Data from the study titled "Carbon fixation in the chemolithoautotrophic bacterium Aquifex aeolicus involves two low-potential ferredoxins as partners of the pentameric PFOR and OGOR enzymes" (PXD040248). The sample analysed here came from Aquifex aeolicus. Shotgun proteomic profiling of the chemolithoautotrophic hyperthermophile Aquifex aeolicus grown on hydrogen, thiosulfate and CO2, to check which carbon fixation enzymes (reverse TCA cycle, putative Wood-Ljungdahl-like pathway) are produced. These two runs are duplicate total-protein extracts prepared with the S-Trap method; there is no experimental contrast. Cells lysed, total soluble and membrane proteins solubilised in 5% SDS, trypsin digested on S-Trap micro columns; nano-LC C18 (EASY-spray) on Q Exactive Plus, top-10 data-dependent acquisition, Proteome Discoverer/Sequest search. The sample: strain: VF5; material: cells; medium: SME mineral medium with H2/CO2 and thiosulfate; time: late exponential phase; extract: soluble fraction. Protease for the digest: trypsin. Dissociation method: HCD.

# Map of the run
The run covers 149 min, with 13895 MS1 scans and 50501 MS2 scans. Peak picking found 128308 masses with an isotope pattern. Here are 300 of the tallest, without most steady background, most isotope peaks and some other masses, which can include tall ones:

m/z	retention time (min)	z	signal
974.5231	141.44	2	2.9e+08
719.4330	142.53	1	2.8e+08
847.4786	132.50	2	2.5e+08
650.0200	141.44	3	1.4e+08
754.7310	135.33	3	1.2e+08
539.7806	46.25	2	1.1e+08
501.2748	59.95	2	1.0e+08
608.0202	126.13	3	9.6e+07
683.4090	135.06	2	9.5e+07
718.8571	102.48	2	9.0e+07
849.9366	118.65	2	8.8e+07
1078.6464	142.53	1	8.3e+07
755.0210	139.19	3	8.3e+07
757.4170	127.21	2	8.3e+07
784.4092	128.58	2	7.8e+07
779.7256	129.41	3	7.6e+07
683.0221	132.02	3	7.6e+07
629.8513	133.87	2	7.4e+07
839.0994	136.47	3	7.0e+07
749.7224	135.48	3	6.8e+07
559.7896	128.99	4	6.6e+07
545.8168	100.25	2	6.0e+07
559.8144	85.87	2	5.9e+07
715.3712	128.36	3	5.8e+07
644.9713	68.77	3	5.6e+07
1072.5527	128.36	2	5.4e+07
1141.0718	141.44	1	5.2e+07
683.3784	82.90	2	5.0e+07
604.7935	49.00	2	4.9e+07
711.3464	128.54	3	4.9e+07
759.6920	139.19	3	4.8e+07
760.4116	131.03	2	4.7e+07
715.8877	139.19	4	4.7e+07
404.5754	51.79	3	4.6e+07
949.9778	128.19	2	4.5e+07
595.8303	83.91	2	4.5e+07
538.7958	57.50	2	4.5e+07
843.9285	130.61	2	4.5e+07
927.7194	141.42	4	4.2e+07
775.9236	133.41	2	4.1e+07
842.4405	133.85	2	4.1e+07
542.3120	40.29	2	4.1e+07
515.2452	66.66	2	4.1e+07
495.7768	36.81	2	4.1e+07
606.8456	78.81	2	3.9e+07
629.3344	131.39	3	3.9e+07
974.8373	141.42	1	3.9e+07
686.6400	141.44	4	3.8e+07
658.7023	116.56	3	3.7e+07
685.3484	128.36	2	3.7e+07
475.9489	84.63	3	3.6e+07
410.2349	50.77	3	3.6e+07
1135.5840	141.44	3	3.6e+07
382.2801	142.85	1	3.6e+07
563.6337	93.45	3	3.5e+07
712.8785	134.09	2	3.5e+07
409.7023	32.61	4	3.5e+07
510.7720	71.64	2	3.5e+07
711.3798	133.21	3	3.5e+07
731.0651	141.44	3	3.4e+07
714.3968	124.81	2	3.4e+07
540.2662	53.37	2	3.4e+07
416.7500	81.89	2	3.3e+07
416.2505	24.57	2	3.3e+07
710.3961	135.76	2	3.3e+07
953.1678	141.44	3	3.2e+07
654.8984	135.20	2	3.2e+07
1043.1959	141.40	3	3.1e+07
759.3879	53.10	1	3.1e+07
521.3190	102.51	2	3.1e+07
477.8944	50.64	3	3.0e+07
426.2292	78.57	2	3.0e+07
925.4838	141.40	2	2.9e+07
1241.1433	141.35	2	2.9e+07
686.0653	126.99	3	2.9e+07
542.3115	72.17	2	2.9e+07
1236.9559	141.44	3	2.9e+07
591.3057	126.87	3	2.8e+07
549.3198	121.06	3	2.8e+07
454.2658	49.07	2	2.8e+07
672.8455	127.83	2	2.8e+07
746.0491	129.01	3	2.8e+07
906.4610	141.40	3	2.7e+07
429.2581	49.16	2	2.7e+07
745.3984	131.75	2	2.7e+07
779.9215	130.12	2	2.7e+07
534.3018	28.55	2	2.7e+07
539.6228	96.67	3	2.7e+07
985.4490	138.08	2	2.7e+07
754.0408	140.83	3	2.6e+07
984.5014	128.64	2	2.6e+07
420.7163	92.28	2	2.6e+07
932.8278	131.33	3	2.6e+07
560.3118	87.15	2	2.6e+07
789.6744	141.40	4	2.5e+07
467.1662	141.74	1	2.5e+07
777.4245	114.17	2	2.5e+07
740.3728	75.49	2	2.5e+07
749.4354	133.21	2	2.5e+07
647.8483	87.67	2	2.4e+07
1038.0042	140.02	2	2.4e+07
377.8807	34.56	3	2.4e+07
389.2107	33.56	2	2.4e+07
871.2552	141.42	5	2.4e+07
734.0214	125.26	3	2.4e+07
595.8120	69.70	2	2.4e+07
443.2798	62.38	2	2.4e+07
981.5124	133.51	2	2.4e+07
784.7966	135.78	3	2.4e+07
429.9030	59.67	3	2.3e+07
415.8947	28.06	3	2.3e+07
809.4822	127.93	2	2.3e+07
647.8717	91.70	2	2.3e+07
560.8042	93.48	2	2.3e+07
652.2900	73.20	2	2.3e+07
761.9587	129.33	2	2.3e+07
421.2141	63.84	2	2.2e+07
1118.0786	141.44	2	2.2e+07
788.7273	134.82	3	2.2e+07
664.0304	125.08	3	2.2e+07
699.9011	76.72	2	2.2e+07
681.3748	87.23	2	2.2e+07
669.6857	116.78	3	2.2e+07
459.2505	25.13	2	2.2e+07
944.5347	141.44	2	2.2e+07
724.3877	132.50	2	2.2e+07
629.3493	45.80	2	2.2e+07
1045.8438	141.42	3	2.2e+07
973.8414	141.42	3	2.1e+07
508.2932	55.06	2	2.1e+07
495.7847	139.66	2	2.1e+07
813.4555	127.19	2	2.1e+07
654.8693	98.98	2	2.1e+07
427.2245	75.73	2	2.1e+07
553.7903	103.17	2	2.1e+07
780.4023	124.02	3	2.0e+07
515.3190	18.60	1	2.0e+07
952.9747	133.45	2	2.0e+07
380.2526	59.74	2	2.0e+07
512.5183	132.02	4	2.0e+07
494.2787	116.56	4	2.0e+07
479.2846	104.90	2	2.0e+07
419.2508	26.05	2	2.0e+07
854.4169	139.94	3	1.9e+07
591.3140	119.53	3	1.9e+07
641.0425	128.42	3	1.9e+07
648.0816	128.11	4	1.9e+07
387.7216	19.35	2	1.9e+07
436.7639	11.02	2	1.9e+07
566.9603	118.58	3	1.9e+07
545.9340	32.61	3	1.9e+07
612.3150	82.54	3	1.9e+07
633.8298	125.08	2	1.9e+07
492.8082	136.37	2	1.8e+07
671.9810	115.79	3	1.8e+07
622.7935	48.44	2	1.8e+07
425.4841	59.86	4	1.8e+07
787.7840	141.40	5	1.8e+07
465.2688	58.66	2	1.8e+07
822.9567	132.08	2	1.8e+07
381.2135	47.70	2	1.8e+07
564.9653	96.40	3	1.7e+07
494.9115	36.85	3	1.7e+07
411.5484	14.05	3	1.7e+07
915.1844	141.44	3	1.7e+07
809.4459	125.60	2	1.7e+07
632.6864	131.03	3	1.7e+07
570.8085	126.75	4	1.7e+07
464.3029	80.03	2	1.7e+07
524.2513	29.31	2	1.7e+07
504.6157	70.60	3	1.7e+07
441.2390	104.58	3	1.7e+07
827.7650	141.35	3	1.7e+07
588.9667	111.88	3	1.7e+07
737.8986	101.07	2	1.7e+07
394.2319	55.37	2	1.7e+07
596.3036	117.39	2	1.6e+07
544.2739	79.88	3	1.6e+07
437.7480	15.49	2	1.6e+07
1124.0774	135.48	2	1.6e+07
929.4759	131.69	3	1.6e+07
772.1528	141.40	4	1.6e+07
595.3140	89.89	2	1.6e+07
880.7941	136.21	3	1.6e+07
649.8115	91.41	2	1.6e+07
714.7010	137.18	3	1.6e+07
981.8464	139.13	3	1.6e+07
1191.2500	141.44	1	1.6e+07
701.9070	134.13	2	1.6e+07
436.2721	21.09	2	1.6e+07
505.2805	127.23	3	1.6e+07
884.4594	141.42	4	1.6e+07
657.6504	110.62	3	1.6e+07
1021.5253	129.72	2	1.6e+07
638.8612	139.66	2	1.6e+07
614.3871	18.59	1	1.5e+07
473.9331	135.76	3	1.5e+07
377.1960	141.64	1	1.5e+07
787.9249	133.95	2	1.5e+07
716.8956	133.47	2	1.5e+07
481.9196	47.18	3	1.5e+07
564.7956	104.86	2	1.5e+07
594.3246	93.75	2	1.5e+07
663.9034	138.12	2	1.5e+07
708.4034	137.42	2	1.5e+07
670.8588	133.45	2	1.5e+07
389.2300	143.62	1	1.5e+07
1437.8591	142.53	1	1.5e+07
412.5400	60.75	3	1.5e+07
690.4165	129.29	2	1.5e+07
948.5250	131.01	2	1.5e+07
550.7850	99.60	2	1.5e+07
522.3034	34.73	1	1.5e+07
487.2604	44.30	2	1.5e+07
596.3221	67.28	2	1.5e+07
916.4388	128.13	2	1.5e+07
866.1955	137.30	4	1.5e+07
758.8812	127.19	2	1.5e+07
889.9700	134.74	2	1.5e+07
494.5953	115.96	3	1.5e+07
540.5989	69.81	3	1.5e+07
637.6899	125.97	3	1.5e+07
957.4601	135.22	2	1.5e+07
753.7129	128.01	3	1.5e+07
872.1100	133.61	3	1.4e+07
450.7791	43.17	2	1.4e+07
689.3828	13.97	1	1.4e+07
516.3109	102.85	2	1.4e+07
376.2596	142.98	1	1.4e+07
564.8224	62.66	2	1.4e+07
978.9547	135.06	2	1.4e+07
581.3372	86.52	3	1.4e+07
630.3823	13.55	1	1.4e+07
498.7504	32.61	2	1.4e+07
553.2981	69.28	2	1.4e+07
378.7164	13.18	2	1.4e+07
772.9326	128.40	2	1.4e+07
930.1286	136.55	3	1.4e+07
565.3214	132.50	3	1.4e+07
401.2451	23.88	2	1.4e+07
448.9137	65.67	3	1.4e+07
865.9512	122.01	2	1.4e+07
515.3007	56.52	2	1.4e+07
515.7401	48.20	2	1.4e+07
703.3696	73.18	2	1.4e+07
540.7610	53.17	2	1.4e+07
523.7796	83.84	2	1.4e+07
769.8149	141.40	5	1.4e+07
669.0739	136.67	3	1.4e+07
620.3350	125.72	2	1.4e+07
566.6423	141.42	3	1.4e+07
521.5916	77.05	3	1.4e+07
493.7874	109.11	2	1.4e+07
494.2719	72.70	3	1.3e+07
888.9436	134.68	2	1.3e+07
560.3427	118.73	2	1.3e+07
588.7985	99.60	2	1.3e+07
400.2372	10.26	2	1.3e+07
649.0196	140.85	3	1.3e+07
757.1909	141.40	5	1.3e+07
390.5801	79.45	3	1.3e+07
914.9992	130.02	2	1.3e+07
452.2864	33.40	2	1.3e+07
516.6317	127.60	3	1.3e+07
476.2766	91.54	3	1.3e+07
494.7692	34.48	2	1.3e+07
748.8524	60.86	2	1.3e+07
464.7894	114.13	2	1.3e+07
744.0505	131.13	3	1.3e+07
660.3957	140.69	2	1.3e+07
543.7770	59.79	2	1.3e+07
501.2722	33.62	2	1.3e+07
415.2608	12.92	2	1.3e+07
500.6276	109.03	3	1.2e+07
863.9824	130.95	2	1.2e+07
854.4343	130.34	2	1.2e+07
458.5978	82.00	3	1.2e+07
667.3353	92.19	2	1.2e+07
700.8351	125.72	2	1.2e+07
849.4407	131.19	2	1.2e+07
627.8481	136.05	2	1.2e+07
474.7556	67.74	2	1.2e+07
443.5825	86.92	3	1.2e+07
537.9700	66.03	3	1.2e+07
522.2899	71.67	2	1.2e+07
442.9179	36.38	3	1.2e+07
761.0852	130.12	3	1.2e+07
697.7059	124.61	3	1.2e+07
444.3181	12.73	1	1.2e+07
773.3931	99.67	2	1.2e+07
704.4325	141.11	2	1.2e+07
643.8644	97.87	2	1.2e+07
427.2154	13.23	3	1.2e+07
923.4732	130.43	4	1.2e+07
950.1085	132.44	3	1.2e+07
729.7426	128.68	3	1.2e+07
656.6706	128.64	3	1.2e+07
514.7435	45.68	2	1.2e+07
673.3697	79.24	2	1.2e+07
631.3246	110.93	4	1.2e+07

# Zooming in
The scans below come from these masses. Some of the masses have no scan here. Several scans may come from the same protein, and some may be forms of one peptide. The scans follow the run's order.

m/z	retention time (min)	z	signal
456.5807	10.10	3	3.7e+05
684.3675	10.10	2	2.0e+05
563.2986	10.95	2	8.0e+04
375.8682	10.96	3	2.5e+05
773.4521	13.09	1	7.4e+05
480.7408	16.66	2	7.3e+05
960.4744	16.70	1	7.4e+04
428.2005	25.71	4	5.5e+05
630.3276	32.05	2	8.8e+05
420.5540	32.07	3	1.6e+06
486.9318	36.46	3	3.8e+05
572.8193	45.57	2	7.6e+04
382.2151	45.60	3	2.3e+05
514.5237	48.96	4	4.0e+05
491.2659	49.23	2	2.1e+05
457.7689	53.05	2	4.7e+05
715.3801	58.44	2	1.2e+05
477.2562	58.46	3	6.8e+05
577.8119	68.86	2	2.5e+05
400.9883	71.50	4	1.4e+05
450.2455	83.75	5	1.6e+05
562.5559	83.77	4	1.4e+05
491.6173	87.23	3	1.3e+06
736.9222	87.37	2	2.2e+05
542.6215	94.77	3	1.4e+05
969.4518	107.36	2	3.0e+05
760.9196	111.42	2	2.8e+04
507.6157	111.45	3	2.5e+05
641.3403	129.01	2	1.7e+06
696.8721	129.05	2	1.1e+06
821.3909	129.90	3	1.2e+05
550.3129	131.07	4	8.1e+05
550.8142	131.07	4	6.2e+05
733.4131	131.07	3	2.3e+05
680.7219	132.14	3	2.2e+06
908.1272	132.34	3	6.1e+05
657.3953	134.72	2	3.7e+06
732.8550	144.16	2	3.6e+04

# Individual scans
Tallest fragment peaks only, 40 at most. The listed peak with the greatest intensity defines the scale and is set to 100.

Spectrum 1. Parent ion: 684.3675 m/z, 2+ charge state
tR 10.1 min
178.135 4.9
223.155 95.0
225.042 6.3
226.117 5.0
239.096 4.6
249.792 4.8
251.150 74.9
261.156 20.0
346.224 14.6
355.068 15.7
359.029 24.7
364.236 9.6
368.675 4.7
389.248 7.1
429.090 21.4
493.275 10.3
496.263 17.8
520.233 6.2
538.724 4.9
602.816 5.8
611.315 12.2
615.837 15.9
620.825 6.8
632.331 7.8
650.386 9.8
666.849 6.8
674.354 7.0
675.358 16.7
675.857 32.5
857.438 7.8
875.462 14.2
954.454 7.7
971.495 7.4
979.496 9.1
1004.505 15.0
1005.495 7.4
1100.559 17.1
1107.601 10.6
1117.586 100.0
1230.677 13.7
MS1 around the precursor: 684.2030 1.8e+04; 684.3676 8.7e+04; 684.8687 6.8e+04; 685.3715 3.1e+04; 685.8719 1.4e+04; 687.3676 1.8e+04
Top hit: HILEKDENKNK
Confidence in the match: near certain
Next best: none close
Source protein: Elongation factor Ts (tsf, O66930)
Peak identities: {"1117.586": "y9", "223.155": "a2", "251.150": "b2", "675.857": "precursor-NH3^2", "261.156": "y2", "1100.559": "y9-NH3", "675.358": "precursor-H2O^2", "615.837": "y10^2", "1004.505": "y8", "346.224": "b3-H2O", "875.462": "y7", "1230.677": "y10", "611.315": "b10^2", "1107.601": "b9", "493.275": "b4", "364.236": "b3", "979.496": "b8", "632.331": "y5", "857.438": "y7-H2O", "389.248": "y3"}

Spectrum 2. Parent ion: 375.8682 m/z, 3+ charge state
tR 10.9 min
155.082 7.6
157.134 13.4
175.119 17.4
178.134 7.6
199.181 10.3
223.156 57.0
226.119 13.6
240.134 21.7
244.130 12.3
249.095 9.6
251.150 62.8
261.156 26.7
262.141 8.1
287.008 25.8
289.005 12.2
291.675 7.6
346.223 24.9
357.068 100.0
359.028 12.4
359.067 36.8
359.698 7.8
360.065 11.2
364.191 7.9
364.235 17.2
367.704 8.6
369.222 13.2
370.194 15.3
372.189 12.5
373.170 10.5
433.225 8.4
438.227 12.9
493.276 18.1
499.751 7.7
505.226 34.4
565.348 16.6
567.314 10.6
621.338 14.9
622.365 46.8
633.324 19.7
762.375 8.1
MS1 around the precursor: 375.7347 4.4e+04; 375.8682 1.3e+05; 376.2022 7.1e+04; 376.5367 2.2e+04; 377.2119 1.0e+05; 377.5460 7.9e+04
Compared with scan 1, the neutral mass is about 242.14 Da lighter. Recurring here: that scan's b2, b3, b4 and y2. Shifted by that mass: scan 1's y7 to 633.324 (y5 here).
Top hit: HILEKDENK
Confidence in the match: near certain
Next best: none close
Source protein: Elongation factor Ts (tsf, O66930)
Peak identities: {"251.150": "b2", "223.156": "a2", "505.226": "y4", "261.156": "y2", "346.223": "b3-H2O", "633.324": "y5", "493.276": "b4", "364.235": "b3", "370.194": "precursor-NH3^3", "438.227": "y7^2", "372.189": "y3-H2O", "244.130": "y2-NH3", "373.170": "y3-NH3", "433.225": "b7^2", "359.698": "b6-H2O^2"}

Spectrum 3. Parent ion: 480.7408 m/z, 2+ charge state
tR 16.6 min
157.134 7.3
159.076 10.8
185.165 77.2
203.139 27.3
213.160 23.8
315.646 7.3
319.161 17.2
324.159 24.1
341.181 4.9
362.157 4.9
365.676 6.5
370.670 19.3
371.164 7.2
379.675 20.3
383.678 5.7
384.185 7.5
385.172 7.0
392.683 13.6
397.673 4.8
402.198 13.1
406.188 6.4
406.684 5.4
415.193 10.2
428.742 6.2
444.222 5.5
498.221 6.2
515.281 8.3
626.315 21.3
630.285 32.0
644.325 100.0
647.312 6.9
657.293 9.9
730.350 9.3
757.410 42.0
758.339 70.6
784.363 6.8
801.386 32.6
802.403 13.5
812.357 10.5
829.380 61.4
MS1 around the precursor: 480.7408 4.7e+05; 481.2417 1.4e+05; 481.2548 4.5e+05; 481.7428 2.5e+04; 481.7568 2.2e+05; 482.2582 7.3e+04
Top hit: TGERGEQAI
Confidence in the match: near certain
Next best: none close
Source protein: Nitrogen regulatory protein P-II (glnB, O66513)
Peak identities: {"758.339": "b7", "829.380": "b8", "801.386": "a8", "630.285": "b6", "203.139": "y2", "379.675": "b7^2", "370.670": "b7-H2O^2", "802.403": "y7", "159.076": "b2", "812.357": "b8-NH3", "415.193": "b8^2", "730.350": "a7", "315.646": "b6^2", "371.164": "b7-NH3^2", "406.188": "b8-H2O^2", "444.222": "b4", "406.684": "b8-NH3^2"}

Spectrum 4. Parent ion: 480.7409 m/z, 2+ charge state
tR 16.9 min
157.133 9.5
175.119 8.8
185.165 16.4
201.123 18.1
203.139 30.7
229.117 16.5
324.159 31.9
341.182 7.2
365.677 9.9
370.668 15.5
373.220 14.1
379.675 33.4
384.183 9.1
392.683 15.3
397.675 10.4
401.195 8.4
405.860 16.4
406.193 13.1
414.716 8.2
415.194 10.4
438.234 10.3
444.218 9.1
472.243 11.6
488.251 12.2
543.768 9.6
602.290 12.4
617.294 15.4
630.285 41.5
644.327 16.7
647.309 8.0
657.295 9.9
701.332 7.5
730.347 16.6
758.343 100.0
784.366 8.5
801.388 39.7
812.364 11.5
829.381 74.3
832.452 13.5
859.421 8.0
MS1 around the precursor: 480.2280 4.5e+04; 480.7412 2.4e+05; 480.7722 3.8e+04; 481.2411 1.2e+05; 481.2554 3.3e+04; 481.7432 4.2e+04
The same precursor as scan 3 and at about the same time. Recurring here: that scan's b4, b6, b7, b7^2, b8, b8^2 and y2.
Top hit: TGERGEQAI
Confidence in the match: near certain
Next best: none close
Source protein: Nitrogen regulatory protein P-II (glnB, O66513)
Peak identities: {"758.343": "b7", "829.381": "b8", "630.285": "b6", "801.388": "a8", "379.675": "b7^2", "203.139": "y2", "730.347": "a7", "370.668": "b7-H2O^2", "406.193": "b8-H2O^2", "602.290": "a6", "415.194": "b8^2", "444.218": "b4", "859.421": "y8"}

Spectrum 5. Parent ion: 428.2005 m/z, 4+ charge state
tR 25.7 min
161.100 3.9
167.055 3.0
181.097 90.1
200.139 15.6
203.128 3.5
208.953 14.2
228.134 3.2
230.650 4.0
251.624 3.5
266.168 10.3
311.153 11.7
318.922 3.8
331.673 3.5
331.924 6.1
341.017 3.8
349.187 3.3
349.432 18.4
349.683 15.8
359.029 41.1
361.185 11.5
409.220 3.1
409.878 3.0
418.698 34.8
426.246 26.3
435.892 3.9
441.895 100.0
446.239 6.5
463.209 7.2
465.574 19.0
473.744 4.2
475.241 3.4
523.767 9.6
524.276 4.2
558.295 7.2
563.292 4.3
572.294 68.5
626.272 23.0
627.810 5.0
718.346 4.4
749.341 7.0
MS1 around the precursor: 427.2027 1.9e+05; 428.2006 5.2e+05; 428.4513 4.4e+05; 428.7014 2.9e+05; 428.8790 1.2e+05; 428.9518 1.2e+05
Top hit: SARNQVRNM(ox)M(ox)EEGR
Confidence in the match: toss-up
Next best: none close
Source protein: Bifunctional sulfate adenylyltransferase/adenylylsulfate kinase (ENJ61_04500, A0A7C5L379), if the peptide is right
Peak identities: {"181.097": "y3^2", "361.185": "y3"}

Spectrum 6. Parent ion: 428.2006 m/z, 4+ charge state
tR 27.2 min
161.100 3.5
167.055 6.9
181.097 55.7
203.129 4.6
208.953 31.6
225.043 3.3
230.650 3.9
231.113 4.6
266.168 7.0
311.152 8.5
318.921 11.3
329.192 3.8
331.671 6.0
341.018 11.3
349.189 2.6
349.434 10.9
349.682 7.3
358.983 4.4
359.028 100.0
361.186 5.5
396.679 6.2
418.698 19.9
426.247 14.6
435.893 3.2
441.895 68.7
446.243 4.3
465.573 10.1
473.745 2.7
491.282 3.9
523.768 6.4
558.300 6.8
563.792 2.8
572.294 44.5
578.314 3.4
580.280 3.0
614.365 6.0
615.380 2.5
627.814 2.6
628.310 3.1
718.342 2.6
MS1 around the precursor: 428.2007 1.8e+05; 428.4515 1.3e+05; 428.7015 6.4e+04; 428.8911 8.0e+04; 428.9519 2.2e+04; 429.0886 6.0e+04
Top hit: SARNQVRNM(ox)M(ox)EEGR
Confidence in the match: toss-up
Next best: none close
Source protein: Bifunctional sulfate adenylyltransferase/adenylylsulfate kinase (ENJ61_04500, A0A7C5L379), if the peptide is right
Peak identities: {"181.097": "y3^2", "361.186": "y3"}

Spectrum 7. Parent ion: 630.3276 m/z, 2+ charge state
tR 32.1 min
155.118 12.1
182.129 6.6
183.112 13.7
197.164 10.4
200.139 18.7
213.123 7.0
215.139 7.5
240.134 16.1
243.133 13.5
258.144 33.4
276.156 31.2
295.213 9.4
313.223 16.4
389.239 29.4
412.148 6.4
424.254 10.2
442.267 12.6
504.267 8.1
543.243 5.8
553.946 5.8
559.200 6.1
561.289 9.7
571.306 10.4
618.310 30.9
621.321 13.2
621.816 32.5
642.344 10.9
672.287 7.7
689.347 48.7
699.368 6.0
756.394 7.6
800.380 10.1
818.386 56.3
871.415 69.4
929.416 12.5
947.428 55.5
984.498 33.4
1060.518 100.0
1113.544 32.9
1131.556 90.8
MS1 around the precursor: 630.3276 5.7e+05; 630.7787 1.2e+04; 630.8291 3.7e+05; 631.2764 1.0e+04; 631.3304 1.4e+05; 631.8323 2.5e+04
Top hit: KALEEAGGDIEK
Confidence in the match: very likely
Next best: KALEEAGGDLEK, long shot
Source protein: Elongation factor Ts (tsf, O66930)
Peak identities for the first candidate: {"1060.518": "y10", "1131.556": "y11", "871.415": "b9", "818.386": "y8", "947.428": "y9", "689.347": "y7", "984.498": "b10", "258.144": "y2-H2O", "1113.544": "b11", "621.816": "precursor-NH3^2", "276.156": "y2", "618.310": "y6", "389.239": "y3", "200.139": "b2", "313.223": "b3", "183.112": "b2-NH3", "243.133": "int. LE", "621.321": "precursor-H2O^2", "442.267": "b4", "929.416": "y9-H2O", "642.344": "b6", "571.306": "b5", "424.254": "b4-H2O", "800.380": "y8-H2O", "561.289": "y5", "295.213": "b3-H2O", "504.267": "y4", "756.394": "b8", "215.139": "int. LE-CO", "182.129": "b2-H2O", "699.368": "b7"}

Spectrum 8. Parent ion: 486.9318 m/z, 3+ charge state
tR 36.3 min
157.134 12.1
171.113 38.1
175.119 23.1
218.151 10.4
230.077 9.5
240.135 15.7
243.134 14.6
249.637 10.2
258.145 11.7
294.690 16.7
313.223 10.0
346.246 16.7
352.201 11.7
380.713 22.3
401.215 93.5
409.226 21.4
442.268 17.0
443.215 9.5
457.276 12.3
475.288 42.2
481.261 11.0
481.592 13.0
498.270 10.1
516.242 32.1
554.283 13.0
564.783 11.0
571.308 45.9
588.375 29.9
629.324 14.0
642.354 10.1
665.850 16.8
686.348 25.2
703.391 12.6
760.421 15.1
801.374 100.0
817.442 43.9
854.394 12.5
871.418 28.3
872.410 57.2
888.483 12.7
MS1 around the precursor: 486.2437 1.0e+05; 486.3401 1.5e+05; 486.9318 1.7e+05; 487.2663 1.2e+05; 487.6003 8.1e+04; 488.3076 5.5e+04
Relative to scan 7, the neutral mass is about 199.13 Da heavier. Recurring here: that scan's b3, b4, b5, b6 and b9. Shifted by that mass: that scan's y2 to 475.288 (y4 here), y3 to 588.375 (y5 here), y4 to 703.391 (y6 here), y5 to 760.421 (y7 here), y6 to 817.442 (y8 here).
Top hit: KALEEAGGDIEKAK
Confidence in the match: very likely
Next best: KALEEAGGDLEKAK, long shot
Source protein: Elongation factor Ts (tsf, O66930)
Peak identities for the first candidate: {"571.308": "b5", "817.442": "y8", "475.288": "y4", "588.375": "y5", "871.418": "b9", "380.713": "y7^2", "409.226": "y8^2", "442.268": "b4", "665.850": "y13^2", "346.246": "y3", "294.690": "y5^2", "240.135": "int. EK-H2O", "760.421": "y7", "243.134": "int. LE", "481.592": "precursor-NH3^3 iso1", "554.283": "b5-NH3", "888.483": "y9", "703.391": "y6", "854.394": "b9-NH3", "457.276": "y4-H2O", "258.145": "int. EK", "352.201": "y6^2", "481.261": "precursor-NH3^3", "564.783": "y11-H2O^2", "218.151": "y2", "642.354": "b6", "313.223": "b3", "230.077": "int. GGD", "443.215": "int. ALEE"}

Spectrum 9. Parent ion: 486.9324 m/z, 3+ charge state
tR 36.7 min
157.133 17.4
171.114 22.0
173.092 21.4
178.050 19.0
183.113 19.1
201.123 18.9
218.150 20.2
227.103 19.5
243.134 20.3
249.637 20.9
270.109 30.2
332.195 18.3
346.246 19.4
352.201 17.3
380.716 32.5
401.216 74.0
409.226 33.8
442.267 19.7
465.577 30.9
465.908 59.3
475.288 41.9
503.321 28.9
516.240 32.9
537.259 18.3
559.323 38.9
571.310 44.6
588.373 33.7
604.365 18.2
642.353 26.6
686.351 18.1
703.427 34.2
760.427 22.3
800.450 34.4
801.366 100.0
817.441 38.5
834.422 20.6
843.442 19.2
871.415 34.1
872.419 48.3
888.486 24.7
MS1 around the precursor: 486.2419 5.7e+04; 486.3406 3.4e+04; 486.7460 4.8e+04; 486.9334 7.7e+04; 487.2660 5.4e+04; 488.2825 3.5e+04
Same precursor as scan 8 and at about the same time. The peaks in common include that scan's y4, y5, y6^2, y7, y7^2, y8, y8^2 and y9.
Top hit: KALEEAGGDIEKAK
Confidence in the match: very likely
Next best: KALEEAGGDLEKAK, long shot
Source protein: Elongation factor Ts (tsf, O66930)
Peak identities for the first candidate: {"571.310": "b5", "475.288": "y4", "817.441": "y8", "871.415": "b9", "409.226": "y8^2", "588.373": "y5", "380.716": "y7^2", "642.353": "b6", "888.486": "y9", "760.427": "y7", "218.150": "y2", "442.267": "b4", "346.246": "y3", "183.113": "b2-NH3", "201.123": "y2-NH3", "352.201": "y6^2"}

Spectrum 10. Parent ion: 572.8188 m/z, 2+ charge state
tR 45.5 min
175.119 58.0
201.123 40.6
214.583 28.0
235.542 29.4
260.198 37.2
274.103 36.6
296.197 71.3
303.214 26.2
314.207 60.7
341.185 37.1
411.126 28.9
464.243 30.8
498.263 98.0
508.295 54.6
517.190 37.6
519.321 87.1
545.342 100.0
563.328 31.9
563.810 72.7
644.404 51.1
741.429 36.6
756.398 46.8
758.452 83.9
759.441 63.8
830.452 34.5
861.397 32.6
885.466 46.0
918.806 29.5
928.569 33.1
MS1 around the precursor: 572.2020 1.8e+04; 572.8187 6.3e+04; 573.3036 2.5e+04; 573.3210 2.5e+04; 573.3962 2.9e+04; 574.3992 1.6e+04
Top hit: ESGLNVEIKR
Confidence in the match: near certain
Next best: none close
Source protein: Elongation factor Ts (tsf, O66930)
Peak identities: {"545.342": "y4", "758.452": "y6", "563.810": "precursor-H2O^2", "175.119": "y1", "508.295": "y9^2", "644.404": "y5", "741.429": "y6-NH3", "274.103": "b3", "928.569": "y8", "303.214": "y2"}

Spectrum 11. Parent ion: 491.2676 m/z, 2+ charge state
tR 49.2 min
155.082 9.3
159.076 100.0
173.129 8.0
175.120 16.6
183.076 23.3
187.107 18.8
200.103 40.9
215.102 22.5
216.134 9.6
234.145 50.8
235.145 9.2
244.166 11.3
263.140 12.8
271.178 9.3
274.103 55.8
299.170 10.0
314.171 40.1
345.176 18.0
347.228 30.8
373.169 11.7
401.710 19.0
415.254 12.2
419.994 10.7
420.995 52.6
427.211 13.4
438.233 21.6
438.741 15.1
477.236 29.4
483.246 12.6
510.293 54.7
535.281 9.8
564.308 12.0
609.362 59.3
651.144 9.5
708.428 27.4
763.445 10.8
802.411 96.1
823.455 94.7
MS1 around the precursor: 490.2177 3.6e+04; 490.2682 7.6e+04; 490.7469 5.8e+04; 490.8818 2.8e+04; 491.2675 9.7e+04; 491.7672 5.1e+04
Top hit: SADVVYISK
Confidence in the match: near certain
Next best: none close
Source protein: Putative restriction endonuclease domain-containing protein (aq_037, O66453)
Peak identities: {"159.076": "b2", "823.455": "y7", "609.362": "y5", "274.103": "b3", "510.293": "y4", "234.145": "y2", "314.171": "int. DVV", "347.228": "y3", "477.236": "int. DVVY", "708.428": "y6", "215.102": "int. DV", "187.107": "int. DV-CO", "345.176": "a4", "438.741": "y8-H2O^2", "263.140": "int. VY", "373.169": "b4", "216.134": "y2-H2O", "235.145": "int. VY-CO"}

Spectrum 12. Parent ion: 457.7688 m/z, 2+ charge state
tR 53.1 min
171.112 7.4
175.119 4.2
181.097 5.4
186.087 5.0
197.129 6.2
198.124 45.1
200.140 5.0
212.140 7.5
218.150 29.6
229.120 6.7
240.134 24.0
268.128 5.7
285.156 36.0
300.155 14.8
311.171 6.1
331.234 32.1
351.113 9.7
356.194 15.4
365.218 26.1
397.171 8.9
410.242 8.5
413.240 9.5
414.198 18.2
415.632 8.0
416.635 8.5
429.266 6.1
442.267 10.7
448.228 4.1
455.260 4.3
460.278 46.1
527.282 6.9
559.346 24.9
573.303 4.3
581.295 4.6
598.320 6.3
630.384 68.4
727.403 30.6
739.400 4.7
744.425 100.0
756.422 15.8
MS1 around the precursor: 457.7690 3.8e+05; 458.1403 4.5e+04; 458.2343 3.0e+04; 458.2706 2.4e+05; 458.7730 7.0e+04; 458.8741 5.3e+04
Top hit: IGENIQIK
Confidence in the match: long shot
Next best: none close
Source protein: a variant or close relative of Elongation factor Ts (tsf, O66930), if the peptide is right
Peak identities: {"744.425": "y6", "727.403": "y6-NH3", "414.198": "b4", "356.194": "int. NIQ", "300.155": "b3", "397.171": "b4-NH3", "171.112": "b2", "527.282": "b5"}

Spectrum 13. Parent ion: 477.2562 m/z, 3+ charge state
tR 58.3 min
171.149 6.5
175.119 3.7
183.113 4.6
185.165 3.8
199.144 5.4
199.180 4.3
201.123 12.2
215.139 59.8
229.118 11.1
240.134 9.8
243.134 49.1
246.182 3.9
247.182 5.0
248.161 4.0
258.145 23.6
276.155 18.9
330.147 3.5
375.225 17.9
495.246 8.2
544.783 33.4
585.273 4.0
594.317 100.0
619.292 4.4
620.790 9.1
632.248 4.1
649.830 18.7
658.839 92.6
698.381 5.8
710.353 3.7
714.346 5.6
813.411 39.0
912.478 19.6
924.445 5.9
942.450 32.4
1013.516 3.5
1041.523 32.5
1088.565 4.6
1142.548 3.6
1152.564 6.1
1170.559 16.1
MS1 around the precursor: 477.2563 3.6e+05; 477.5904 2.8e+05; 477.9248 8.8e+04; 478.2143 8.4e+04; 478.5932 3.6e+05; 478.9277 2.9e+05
Top hit: IEVVVRDEDVEK
Confidence in the match: near certain
Next best: none close
Source protein: Nitrogen regulatory protein P-II (glnB, O66513)
Peak identities: {"594.317": "y10^2", "658.839": "y11^2", "215.139": "a2", "243.134": "b2", "544.783": "y9^2", "258.145": "y2-H2O", "276.155": "y2", "649.830": "y11-H2O^2", "375.225": "y3", "201.123": "int. EV-CO", "229.118": "int. EV", "495.246": "y8^2", "171.149": "int. VV-CO", "199.144": "int. VV", "1088.565": "y9", "619.292": "y5"}

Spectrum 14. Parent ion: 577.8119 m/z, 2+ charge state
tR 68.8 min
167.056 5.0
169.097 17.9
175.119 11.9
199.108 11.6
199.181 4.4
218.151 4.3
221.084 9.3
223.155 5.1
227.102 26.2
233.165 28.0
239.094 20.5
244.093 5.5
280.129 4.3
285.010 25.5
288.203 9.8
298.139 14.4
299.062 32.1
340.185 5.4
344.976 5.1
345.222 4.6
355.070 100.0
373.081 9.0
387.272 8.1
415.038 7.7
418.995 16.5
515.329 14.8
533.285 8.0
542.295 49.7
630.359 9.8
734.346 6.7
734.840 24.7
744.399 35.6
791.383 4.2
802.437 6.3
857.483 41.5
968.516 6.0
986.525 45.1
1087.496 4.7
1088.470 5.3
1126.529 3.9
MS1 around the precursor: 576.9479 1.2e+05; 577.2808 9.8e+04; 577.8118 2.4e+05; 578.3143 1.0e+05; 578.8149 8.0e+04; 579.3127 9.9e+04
Top hit: APELNDQVLR
Confidence in the match: near certain
Next best: none close
Source protein: Elongation factor Ts (tsf, O66930)
Peak identities: {"542.295": "y9^2", "986.525": "y8", "857.483": "y7", "744.399": "y6", "227.102": "int. PE", "169.097": "b2", "515.329": "y4", "298.139": "b3", "175.119": "y1", "199.108": "int. PE-CO", "630.359": "y5", "288.203": "y2", "387.272": "y3", "533.285": "y9-H2O^2", "968.516": "y8-H2O", "244.093": "int. DQ", "340.185": "int. PEL", "280.129": "b3-H2O"}

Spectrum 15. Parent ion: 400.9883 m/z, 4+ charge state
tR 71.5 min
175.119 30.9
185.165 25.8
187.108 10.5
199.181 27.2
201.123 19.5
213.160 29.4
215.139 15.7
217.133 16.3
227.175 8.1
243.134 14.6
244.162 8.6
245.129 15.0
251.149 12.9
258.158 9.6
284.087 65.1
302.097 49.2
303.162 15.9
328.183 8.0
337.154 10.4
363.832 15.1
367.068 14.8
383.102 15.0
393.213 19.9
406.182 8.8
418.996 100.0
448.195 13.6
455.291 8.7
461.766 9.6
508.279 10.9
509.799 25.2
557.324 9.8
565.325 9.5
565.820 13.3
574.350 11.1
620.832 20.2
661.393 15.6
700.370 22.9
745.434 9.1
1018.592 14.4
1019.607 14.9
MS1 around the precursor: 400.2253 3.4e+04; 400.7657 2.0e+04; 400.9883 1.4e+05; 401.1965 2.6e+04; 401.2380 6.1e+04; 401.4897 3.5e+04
Top hit: VLLEQPFIKEEKK
Confidence in the match: likely
Next best: none close
Source protein: Elongation factor Ts (tsf, O66930), if the peptide is right
Peak identities: {"213.160": "b2", "185.165": "a2", "509.799": "y8^2", "661.393": "y5", "1018.592": "y8", "455.291": "b4"}

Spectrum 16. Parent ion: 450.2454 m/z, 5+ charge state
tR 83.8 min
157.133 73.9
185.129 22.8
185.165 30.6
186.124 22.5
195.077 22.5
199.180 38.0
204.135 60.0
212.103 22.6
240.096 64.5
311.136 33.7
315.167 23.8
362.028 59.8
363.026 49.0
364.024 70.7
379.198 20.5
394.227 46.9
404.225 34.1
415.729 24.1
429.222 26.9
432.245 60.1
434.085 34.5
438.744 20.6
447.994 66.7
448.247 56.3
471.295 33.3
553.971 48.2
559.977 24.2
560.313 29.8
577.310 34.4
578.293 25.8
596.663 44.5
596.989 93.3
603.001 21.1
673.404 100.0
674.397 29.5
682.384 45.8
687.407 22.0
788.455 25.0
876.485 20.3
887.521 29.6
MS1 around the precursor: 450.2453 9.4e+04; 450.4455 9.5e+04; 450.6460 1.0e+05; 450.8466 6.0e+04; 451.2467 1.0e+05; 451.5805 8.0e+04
Top hit: EQALQEGKPEHIVDKIVEGK
Confidence in the match: very likely
Next best: none close
Source protein: Elongation factor Ts (tsf, O66930)
Peak identities: {"240.096": "b2-H2O", "432.245": "y4", "204.135": "y2", "682.384": "y12^2", "311.136": "b3-H2O", "560.313": "y15^3 iso1", "887.521": "y8", "788.455": "y7", "559.977": "y15^3", "315.167": "y3-H2O", "186.124": "y2-H2O"}

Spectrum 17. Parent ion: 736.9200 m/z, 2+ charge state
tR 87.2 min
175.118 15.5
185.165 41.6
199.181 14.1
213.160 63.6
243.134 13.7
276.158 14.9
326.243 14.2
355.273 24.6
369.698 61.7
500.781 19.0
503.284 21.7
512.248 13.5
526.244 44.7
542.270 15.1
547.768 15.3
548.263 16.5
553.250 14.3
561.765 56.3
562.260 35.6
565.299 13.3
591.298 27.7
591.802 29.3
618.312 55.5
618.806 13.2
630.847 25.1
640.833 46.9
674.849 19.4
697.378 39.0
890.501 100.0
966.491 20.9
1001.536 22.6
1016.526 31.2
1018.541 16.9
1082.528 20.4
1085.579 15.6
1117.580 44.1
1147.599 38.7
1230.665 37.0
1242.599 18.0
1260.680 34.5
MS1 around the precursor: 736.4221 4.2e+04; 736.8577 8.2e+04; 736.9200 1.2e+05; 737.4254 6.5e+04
Top hit: VLLEQPFIKEEK
Confidence in the match: very likely
Next best: none close
Source protein: Elongation factor Ts (tsf, O66930)
Peak identities: {"890.501": "y7", "213.160": "b2", "185.165": "a2", "1147.599": "y9", "1260.680": "y10", "630.847": "y10^2", "1001.536": "y8-NH3", "500.781": "y8-H2O^2", "1018.541": "y8", "276.158": "y2", "326.243": "b3", "565.299": "y9-H2O^2"}

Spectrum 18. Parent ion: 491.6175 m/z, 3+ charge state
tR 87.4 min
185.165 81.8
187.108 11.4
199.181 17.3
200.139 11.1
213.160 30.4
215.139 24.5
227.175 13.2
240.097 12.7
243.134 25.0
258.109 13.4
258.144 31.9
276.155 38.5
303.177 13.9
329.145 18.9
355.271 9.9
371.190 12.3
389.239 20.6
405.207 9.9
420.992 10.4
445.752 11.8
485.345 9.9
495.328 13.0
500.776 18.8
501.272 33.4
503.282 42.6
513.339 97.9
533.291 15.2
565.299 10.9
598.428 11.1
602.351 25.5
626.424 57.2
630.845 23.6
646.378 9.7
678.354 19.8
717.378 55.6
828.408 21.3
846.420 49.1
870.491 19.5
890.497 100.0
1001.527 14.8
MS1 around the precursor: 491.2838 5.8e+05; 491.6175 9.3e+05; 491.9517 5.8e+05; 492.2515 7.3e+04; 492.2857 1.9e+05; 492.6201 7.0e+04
Same neutral mass as scan 17, at another charge and at about the same time. The peaks in common include scan 17's b2, y2, y7 and y10^2.
Top hit: VLLEQPFIKEEK
Confidence in the match: very likely
Next best: none close
Source protein: Elongation factor Ts (tsf, O66930)
Peak identities: {"890.497": "y7", "185.165": "a2", "276.155": "y2", "501.272": "y8-NH3^2", "258.144": "y2-H2O", "213.160": "b2", "630.845": "y10^2", "500.776": "y8-H2O^2", "533.291": "y4", "1001.527": "y8-NH3", "371.190": "int. LEQ", "445.752": "y7^2", "565.299": "y9-H2O^2", "646.378": "y5"}
Further peaks fit a co-eluting peptide: KLITGIEDVNIEK [z=3] - b3 355.271, y3 389.239, y4 503.282, b5 513.339, y5 602.351, b6 626.424, y6 717.378, y7 846.420, b8 870.491

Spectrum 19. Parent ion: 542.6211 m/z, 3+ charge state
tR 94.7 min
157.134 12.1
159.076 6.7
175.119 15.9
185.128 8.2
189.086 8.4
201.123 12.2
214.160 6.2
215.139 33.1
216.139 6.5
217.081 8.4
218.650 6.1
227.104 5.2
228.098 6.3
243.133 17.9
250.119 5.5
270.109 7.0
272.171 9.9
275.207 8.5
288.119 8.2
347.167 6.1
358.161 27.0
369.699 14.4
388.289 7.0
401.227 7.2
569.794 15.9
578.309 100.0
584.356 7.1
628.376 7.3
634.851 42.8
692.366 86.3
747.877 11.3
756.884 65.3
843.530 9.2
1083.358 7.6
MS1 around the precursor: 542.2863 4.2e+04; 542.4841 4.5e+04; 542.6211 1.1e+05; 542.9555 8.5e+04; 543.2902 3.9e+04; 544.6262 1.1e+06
Top hit: IEDIPQEVLERER
Confidence in the match: near certain
Next best: none close
Source protein: Elongation factor Ts (tsf, O66930)
Peak identities: {"578.309": "y9^2", "692.366": "y11^2", "756.884": "y12^2", "634.851": "y10^2", "215.139": "a2", "358.161": "b3", "243.133": "b2", "569.794": "y9-NH3^2", "175.119": "y1", "747.877": "y12-H2O^2"}

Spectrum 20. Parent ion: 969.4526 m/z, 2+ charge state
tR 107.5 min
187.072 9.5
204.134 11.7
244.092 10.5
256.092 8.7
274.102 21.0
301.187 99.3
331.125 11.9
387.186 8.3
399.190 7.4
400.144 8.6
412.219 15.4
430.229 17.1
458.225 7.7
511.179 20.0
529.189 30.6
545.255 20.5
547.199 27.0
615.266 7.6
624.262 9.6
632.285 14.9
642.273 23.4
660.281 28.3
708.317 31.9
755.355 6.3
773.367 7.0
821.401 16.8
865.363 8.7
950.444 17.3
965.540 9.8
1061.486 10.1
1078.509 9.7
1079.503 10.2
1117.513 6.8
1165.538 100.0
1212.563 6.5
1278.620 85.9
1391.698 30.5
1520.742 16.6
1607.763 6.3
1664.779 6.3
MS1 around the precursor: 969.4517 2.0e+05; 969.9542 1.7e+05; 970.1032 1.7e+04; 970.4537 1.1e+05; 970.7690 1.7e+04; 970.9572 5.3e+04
Top hit: SGEGSEILSQELYDEPGK
Confidence in the match: near certain
Next best: none close
Source protein: Elongation factor Ts (tsf, O66930)
Peak identities: {"1165.538": "y10", "301.187": "y3", "1278.620": "y11", "708.317": "y6", "529.189": "b6-H2O", "1391.698": "y12", "660.281": "b7", "547.199": "b6", "642.273": "b7-H2O", "274.102": "b3", "545.255": "y5", "950.444": "y8", "430.229": "y4", "821.401": "y7", "1520.742": "y13", "412.219": "y4-H2O", "632.285": "a7", "331.125": "b4", "204.134": "y2", "244.092": "int. GEG", "1079.503": "y9 iso1", "1061.486": "y9-NH3", "1078.509": "y9", "187.072": "int. GE", "256.092": "b3-H2O", "400.144": "b5-H2O", "387.186": "int. GSEI", "458.225": "int. LSQE", "773.367": "b8", "1117.513": "b11", "1212.563": "b12-H2O", "755.355": "b8-H2O", "1664.779": "y15", "1607.763": "y14"}

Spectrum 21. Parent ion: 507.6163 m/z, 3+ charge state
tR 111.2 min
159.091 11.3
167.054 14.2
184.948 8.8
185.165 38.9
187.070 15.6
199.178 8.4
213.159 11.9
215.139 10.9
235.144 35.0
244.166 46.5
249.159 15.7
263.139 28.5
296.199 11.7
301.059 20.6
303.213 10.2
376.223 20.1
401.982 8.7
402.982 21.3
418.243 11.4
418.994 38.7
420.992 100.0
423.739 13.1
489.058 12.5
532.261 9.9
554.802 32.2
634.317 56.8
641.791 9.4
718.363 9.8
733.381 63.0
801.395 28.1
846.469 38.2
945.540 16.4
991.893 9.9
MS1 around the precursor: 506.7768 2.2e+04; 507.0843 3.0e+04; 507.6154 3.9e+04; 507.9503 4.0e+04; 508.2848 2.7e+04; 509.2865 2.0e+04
Top hit: EGLIYVIVSEDRK
Confidence in the match: near certain
Next best: none close
Source protein: Elongation factor Ts (tsf, O66930)
Peak identities: {"733.381": "y6", "634.317": "y5", "846.469": "y7", "554.802": "y9^2", "376.223": "int. IYV", "945.540": "y8", "187.070": "b2", "423.739": "y7^2", "418.243": "y3", "303.213": "y2"}

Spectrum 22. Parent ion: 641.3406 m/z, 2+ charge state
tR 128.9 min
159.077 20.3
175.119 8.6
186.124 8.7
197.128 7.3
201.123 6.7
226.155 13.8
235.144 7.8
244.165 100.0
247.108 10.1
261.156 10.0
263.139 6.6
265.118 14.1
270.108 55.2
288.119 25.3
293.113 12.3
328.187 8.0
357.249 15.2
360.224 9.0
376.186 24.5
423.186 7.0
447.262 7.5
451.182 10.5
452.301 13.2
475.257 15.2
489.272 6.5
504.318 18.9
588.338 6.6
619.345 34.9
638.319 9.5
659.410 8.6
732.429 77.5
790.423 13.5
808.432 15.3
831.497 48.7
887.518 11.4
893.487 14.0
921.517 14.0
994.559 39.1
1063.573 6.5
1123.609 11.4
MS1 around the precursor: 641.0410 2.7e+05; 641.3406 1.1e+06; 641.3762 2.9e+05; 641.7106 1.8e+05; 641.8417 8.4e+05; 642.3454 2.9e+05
Top hit: GTEYVIDFLPK
Confidence in the match: near certain
Next best: none close
Source protein: Nitrogen regulatory protein P-II (glnB, O66513)
Peak identities: {"244.165": "y2", "732.429": "y6", "270.108": "b3-H2O", "831.497": "y7", "994.559": "y8", "619.345": "y5", "288.119": "b3", "376.186": "int. IDF", "159.077": "b2", "504.318": "y4", "475.257": "int. VIDF", "357.249": "y3", "265.118": "int. EY-CO", "226.155": "y2-H2O", "293.113": "int. EY", "1123.609": "y9", "451.182": "b4", "328.187": "int. VID", "235.144": "int. YV-CO", "423.186": "a4", "263.139": "int. YV", "489.272": "y8-NH3^2"}
Further peaks fit a co-eluting peptide: RVPVPDGSLIDLTVVVNK [z=3] - y2 261.156, y3 360.224, b4 452.301, y6 659.410, b8 808.432, y8 887.518, b9 921.517

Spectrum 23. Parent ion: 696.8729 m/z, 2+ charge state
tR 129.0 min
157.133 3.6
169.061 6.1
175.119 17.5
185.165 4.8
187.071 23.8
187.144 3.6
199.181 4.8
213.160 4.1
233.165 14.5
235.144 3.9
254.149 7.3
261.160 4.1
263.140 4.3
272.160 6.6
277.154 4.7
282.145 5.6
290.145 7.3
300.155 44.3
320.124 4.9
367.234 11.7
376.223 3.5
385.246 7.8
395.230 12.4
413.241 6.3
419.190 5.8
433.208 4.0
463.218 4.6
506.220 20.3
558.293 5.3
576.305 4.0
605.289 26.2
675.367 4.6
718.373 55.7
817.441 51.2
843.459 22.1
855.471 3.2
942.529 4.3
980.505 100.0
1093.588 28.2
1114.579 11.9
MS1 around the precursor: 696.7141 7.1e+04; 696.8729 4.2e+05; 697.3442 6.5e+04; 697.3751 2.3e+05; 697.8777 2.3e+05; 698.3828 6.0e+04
Against scan 21, the neutral mass is about 128.10 Da lighter. The peaks in common include that scan's b2. Shifted by that mass: that scan's y2 to 175.119 (y1 here), y3 to 290.145 (y2 here), y5 to 506.220 (y4 here), y6 to 605.289 (y5 here), y7 to 718.373 (y6 here).
Top hit: EGLIYVIVSEDR
Confidence in the match: near certain
Next best: none close
Source protein: Elongation factor Ts (tsf, O66930)
Peak identities: {"980.505": "y8", "718.373": "y6", "817.441": "y7", "300.155": "b3", "1093.588": "y9", "605.289": "y5", "187.071": "b2", "506.220": "y4", "175.119": "y1", "395.230": "b4-H2O", "385.246": "a4", "290.145": "y2", "272.160": "a3", "413.241": "b4", "169.061": "b2-H2O", "419.190": "y3", "282.145": "b3-H2O", "558.293": "b5-H2O", "185.165": "int. VI-CO", "277.154": "int. IY", "675.367": "b6", "263.140": "int. YV", "213.160": "int. VI", "576.305": "b5", "235.144": "int. YV-CO", "376.223": "int. IYV"}

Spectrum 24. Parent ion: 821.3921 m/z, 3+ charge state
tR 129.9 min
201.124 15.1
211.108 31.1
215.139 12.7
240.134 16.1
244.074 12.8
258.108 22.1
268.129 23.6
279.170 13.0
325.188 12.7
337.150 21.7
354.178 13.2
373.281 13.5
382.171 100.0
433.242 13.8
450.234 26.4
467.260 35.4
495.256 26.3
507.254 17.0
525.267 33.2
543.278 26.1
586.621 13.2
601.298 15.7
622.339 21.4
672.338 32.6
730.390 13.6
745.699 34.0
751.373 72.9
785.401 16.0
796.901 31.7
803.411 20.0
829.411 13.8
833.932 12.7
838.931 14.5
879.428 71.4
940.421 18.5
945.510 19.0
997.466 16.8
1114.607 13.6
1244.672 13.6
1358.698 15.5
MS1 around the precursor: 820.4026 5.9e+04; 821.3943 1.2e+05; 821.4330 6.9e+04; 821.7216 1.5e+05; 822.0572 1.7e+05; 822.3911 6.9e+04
Top hit: unidentified

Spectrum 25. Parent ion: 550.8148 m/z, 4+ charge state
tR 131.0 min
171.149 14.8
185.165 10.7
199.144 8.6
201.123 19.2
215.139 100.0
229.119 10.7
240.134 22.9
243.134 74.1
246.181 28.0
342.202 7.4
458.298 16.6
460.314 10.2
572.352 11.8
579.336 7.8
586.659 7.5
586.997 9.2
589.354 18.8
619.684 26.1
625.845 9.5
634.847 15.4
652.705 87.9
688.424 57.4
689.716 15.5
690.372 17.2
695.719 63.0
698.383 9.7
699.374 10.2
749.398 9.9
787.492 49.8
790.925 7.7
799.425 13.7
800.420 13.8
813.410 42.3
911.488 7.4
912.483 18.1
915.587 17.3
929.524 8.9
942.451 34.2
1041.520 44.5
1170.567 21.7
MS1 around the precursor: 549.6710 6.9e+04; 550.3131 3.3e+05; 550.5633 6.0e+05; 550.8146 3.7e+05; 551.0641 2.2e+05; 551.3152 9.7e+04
Top hit: IEVVVRDEDVEKVVETIVK as its M+2 isotope
Confidence in the match: near certain
Next best: none close
Source protein: Nitrogen regulatory protein P-II (glnB, O66513)
Peak identities: {"215.139": "a2", "652.705": "y17^3", "243.134": "b2", "695.719": "y18^3", "688.424": "y6", "787.492": "y7", "246.181": "y2", "619.684": "y16^3", "201.123": "int. EV-CO", "589.354": "y5", "915.587": "y8", "458.298": "y8^2", "171.149": "int. VV-CO", "572.352": "y10^2", "229.119": "int. EV", "460.314": "y4", "586.997": "y15^3 iso1", "199.144": "int. VV", "586.659": "y15^3", "342.202": "b3", "911.488": "b16-H2O^2"}

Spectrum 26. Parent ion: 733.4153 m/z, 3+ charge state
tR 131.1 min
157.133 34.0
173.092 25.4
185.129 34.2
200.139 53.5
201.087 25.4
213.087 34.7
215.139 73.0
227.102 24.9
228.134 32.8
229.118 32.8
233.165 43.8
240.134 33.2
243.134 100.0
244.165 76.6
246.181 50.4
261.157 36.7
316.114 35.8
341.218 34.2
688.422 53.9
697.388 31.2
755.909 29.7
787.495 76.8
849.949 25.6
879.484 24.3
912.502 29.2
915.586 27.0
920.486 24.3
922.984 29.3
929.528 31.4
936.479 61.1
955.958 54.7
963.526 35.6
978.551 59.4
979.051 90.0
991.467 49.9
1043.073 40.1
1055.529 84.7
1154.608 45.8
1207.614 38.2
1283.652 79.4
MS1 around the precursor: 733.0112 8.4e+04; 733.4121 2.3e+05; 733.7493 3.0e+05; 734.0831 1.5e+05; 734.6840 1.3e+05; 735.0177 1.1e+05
Against scan 13, this peptide measures about 768.48 Da heavier. Recurring here: scan 13's b2. Moved by the same mass, divided by the ion's charge: that scan's y8^2 to 879.484 (y15^2 here), y10^2 to 978.551 (y17^2 here), y11^2 to 1043.073 (y18^2 here).
Top hit: IEVVVRDEDVEKVVETIVK
Confidence in the match: near certain
Next best: none close
Source protein: Nitrogen regulatory protein P-II (glnB, O66513)
Peak identities: {"243.134": "b2", "979.051": "y17^2 iso1", "1055.529": "b9", "1283.652": "b11", "787.495": "y7", "215.139": "a2", "978.551": "y17^2", "688.422": "y6", "246.181": "y2", "1154.608": "b10", "1043.073": "y18^2", "229.118": "int. EV", "755.909": "b13^2", "915.586": "y8", "920.486": "b16^2", "879.484": "y15^2"}

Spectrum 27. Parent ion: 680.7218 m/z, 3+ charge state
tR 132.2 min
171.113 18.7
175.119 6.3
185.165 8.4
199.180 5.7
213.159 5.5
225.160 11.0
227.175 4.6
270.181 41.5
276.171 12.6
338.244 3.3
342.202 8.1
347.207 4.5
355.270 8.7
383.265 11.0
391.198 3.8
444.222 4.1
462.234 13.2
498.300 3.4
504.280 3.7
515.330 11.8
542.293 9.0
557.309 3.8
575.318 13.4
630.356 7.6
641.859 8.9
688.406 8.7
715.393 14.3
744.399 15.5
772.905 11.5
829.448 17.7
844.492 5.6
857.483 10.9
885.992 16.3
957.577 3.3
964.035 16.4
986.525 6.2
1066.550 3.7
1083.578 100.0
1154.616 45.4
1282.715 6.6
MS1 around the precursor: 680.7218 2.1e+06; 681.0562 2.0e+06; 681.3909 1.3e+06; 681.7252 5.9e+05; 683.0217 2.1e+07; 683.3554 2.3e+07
Relative to scan 14, the neutral mass is about 885.53 Da heavier. Recurring here: scan 14's y1, y4, y5, y6, y7, y8 and y9^2.
Top hit: IGVLLDFKAPELNDQVLR
Confidence in the match: near certain
Next best: none close
Source protein: Elongation factor Ts (tsf, O66930)
Peak identities: {"1083.578": "y9", "1154.616": "y10", "270.181": "b3", "171.113": "b2", "829.448": "y14^2", "964.035": "y17^2", "885.992": "y15^2", "744.399": "y6", "715.393": "y12^2", "462.234": "int. DFKA", "276.171": "int. FK", "515.330": "y4", "772.905": "y13^2", "383.265": "b4", "857.483": "y7", "542.293": "y9^2", "641.859": "y11^2", "355.270": "a4", "185.165": "int. VL-CO", "342.202": "int. LLD", "630.356": "y5", "1282.715": "y11", "175.119": "y1", "986.525": "y8", "199.180": "int. LL-CO", "213.159": "int. VL", "227.175": "int. LL", "347.207": "int. FKA", "391.198": "int. DFK", "504.280": "int. LDFK", "1066.550": "y9-NH3", "498.300": "y4-NH3", "957.577": "b9"}

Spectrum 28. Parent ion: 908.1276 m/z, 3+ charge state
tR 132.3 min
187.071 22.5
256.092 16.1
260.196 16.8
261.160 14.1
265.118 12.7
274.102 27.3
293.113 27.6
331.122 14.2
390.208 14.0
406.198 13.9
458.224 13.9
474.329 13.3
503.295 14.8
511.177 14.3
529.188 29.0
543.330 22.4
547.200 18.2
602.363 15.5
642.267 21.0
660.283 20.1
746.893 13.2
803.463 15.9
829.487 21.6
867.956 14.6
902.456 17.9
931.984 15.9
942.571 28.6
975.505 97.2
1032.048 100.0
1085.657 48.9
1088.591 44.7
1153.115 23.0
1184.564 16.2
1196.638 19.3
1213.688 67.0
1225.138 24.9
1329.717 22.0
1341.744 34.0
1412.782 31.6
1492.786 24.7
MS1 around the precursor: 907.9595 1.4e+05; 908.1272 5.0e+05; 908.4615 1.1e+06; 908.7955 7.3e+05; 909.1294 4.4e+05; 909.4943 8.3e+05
Compared with scan 20, the neutral mass is about 784.47 Da heavier. Recurring here: that scan's b3, b4, b6 and b7. Shifted by that mass: scan 20's y3 to 1085.657 (y10 here), y5 to 1329.717 (y12 here), y6 to 1492.786 (y13 here).
Top hit: SGEGSEILSQELYDEPGKTVETLIK
Confidence in the match: near certain
Next best: none close
Source protein: Elongation factor Ts (tsf, O66930)
Peak identities: {"1032.048": "y18^2", "975.505": "y17^2", "1085.657": "y10", "1088.591": "y19^2", "529.188": "b6-H2O", "274.102": "b3", "1225.138": "y22^2", "1492.786": "y13", "1153.115": "y20^2", "187.071": "int. GE", "543.330": "y10^2", "1329.717": "y12", "642.267": "b7-H2O", "660.283": "b7", "1196.638": "y21^2", "547.200": "b6", "902.456": "precursor-NH3^3", "260.196": "y2", "256.092": "b3-H2O", "931.984": "y16^2", "867.956": "y15^2", "331.122": "b4", "458.224": "int. LSQE", "406.198": "int. ELY", "474.329": "y4", "746.893": "y13^2"}

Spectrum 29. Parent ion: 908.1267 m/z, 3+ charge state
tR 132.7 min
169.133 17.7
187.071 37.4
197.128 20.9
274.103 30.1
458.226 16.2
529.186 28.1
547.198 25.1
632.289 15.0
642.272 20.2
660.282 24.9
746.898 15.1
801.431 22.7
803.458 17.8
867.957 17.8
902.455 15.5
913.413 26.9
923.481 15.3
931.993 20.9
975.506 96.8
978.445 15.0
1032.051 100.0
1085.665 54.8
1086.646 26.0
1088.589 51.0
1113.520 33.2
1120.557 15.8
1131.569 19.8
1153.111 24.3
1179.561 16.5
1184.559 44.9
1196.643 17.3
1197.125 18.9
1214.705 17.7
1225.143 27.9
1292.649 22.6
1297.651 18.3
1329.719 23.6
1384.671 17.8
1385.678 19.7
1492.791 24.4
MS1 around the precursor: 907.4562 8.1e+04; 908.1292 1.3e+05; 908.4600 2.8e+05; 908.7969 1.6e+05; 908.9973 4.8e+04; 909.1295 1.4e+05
The same precursor as scan 28 and at about the same time. Recurring here: scan 28's y15^2, y16^2, y17^2, y18^2, y19^2, y20^2, y21^2 and y22^2.
Top hit: SGEGSEILSQELYDEPGKTVETLIK
Confidence in the match: near certain
Next best: none close
Source protein: Elongation factor Ts (tsf, O66930)
Peak identities: {"1032.051": "y18^2", "975.506": "y17^2", "1085.665": "y10", "1088.589": "y19^2", "187.071": "int. GE", "274.103": "b3", "529.186": "b6-H2O", "1225.143": "y22^2", "547.198": "b6", "660.282": "b7", "1492.791": "y13", "1153.111": "y20^2", "1329.719": "y12", "931.993": "y16^2", "642.272": "b7-H2O", "867.957": "y15^2", "1214.705": "y11", "1196.643": "y21^2", "458.226": "int. LSQE", "902.455": "precursor-NH3^3", "923.481": "y16-NH3^2", "746.898": "y13^2", "632.289": "a7"}

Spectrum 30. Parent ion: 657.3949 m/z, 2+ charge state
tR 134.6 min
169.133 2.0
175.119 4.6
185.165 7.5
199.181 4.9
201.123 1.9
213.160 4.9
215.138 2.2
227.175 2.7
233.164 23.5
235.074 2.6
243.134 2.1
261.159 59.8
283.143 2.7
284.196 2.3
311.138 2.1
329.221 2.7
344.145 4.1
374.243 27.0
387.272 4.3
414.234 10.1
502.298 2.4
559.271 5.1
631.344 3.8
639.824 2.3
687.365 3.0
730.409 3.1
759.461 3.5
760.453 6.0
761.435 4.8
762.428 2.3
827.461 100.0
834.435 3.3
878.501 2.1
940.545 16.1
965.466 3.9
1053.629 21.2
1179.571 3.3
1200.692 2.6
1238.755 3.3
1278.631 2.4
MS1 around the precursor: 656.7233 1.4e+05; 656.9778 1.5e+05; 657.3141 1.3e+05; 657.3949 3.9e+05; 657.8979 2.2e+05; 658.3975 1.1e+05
Top hit: IFIIPVEDVIR
Confidence in the match: near certain
Next best: none close
Source protein: Nitrogen regulatory protein P-II (glnB, O66513)
Peak identities: {"827.461": "y7", "261.159": "b2", "374.243": "b3", "233.164": "a2", "1053.629": "y9", "940.545": "y8", "414.234": "y7^2", "185.165": "int. VI-CO", "199.181": "int. II-CO", "213.160": "int. VI", "175.119": "y1", "387.272": "y3", "344.145": "int. VED", "631.344": "y5", "730.409": "y6", "227.175": "int. II", "1200.692": "y10", "502.298": "y4"}
Further peaks fit a co-eluting peptide: M(ox)SLDDIVDVMFKGPEEK [z=3] - b2 235.074, y5 559.271, y6 687.365, y7 834.435, y10 1179.571, y11 1278.631

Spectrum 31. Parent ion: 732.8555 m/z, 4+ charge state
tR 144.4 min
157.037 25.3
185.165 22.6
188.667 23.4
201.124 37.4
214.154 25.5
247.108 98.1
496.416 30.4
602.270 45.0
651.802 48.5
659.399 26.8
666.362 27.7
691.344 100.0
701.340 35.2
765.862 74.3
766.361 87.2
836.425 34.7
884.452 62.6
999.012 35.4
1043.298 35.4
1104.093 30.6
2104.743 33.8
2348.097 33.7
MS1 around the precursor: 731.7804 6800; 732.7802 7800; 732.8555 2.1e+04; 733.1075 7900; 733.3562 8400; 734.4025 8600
Top hit: unknown

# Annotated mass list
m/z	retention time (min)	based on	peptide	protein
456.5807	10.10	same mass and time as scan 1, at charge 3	HILEKDENKNK	tsf
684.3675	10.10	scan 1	HILEKDENKNK	tsf
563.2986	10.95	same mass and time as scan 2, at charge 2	HILEKDENK	tsf
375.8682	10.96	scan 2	HILEKDENK	tsf
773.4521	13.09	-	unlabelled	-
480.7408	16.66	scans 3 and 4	TGERGEQAI	glnB
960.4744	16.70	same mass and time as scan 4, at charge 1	TGERGEQAI	glnB
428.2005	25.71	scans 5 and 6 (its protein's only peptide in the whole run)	SARNQVRNM(ox)M(ox)EEGR (uncertain)	Bifunctional sulfate adenylyltransferase/adenylylsulfate kinase (A0A7C5L379), if the peptide is right (rests on one peptide)
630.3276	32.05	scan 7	KALEEAGGDIEK	tsf
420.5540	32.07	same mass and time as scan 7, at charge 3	KALEEAGGDIEK	tsf
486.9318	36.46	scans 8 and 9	KALEEAGGDIEKAK	tsf
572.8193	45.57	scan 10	ESGLNVEIKR	tsf
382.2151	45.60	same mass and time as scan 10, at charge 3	ESGLNVEIKR	tsf
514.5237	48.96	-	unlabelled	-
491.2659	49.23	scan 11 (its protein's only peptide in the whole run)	SADVVYISK	Putative restriction endonuclease domain-containing protein (O66453) (rests on one peptide)
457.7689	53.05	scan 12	IGENIQIK (only a guess)	a variant or close relative of tsf, if the peptide is right
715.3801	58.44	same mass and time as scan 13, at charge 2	IEVVVRDEDVEK	glnB
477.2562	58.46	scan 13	IEVVVRDEDVEK	glnB
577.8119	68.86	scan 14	APELNDQVLR	tsf
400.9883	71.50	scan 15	VLLEQPFIKEEKK (uncertain)	tsf, if the peptide is right
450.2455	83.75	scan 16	EQALQEGKPEHIVDKIVEGK	tsf
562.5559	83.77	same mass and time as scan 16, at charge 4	EQALQEGKPEHIVDKIVEGK	tsf
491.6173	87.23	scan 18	VLLEQPFIKEEK	tsf
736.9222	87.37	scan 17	VLLEQPFIKEEK	tsf
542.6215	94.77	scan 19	IEDIPQEVLERER	tsf
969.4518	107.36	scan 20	SGEGSEILSQELYDEPGK	tsf
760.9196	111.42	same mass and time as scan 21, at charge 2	EGLIYVIVSEDRK	tsf
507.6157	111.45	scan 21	EGLIYVIVSEDRK	tsf
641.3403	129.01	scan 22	GTEYVIDFLPK	glnB
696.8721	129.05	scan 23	EGLIYVIVSEDR	tsf
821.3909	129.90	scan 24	unlabelled	-
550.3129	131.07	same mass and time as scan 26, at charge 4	IEVVVRDEDVEKVVETIVK	glnB
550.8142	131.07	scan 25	IEVVVRDEDVEKVVETIVK as its M+2 isotope	glnB
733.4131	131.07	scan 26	IEVVVRDEDVEKVVETIVK	glnB
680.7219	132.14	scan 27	IGVLLDFKAPELNDQVLR	tsf
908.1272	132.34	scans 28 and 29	SGEGSEILSQELYDEPGKTVETLIK	tsf
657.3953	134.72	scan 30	IFIIPVEDVIR	glnB
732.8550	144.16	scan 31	unlabelled	-

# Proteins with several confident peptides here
- Scans 1, 2, 7, 8, 9, 10, 14, 16, 17, 18, 19, 20, 21, 23, 27, 28 and 29: 14 peptides of Elongation factor Ts (tsf, O66930). These scans cover residues 26-39, 60-72, 102-137, 171-188, 207-219, 224-243, 252-263 and 272-281 of its 290 residues. Scans 12 and 15 may belong here too.
- Scans 3, 4, 13, 22, 25, 26 and 30: 5 peptides of Nitrogen regulatory protein P-II (glnB, O66513). These scans cover residues 48-58, 61-79, 91-101 and 104-112 of its 112 residues.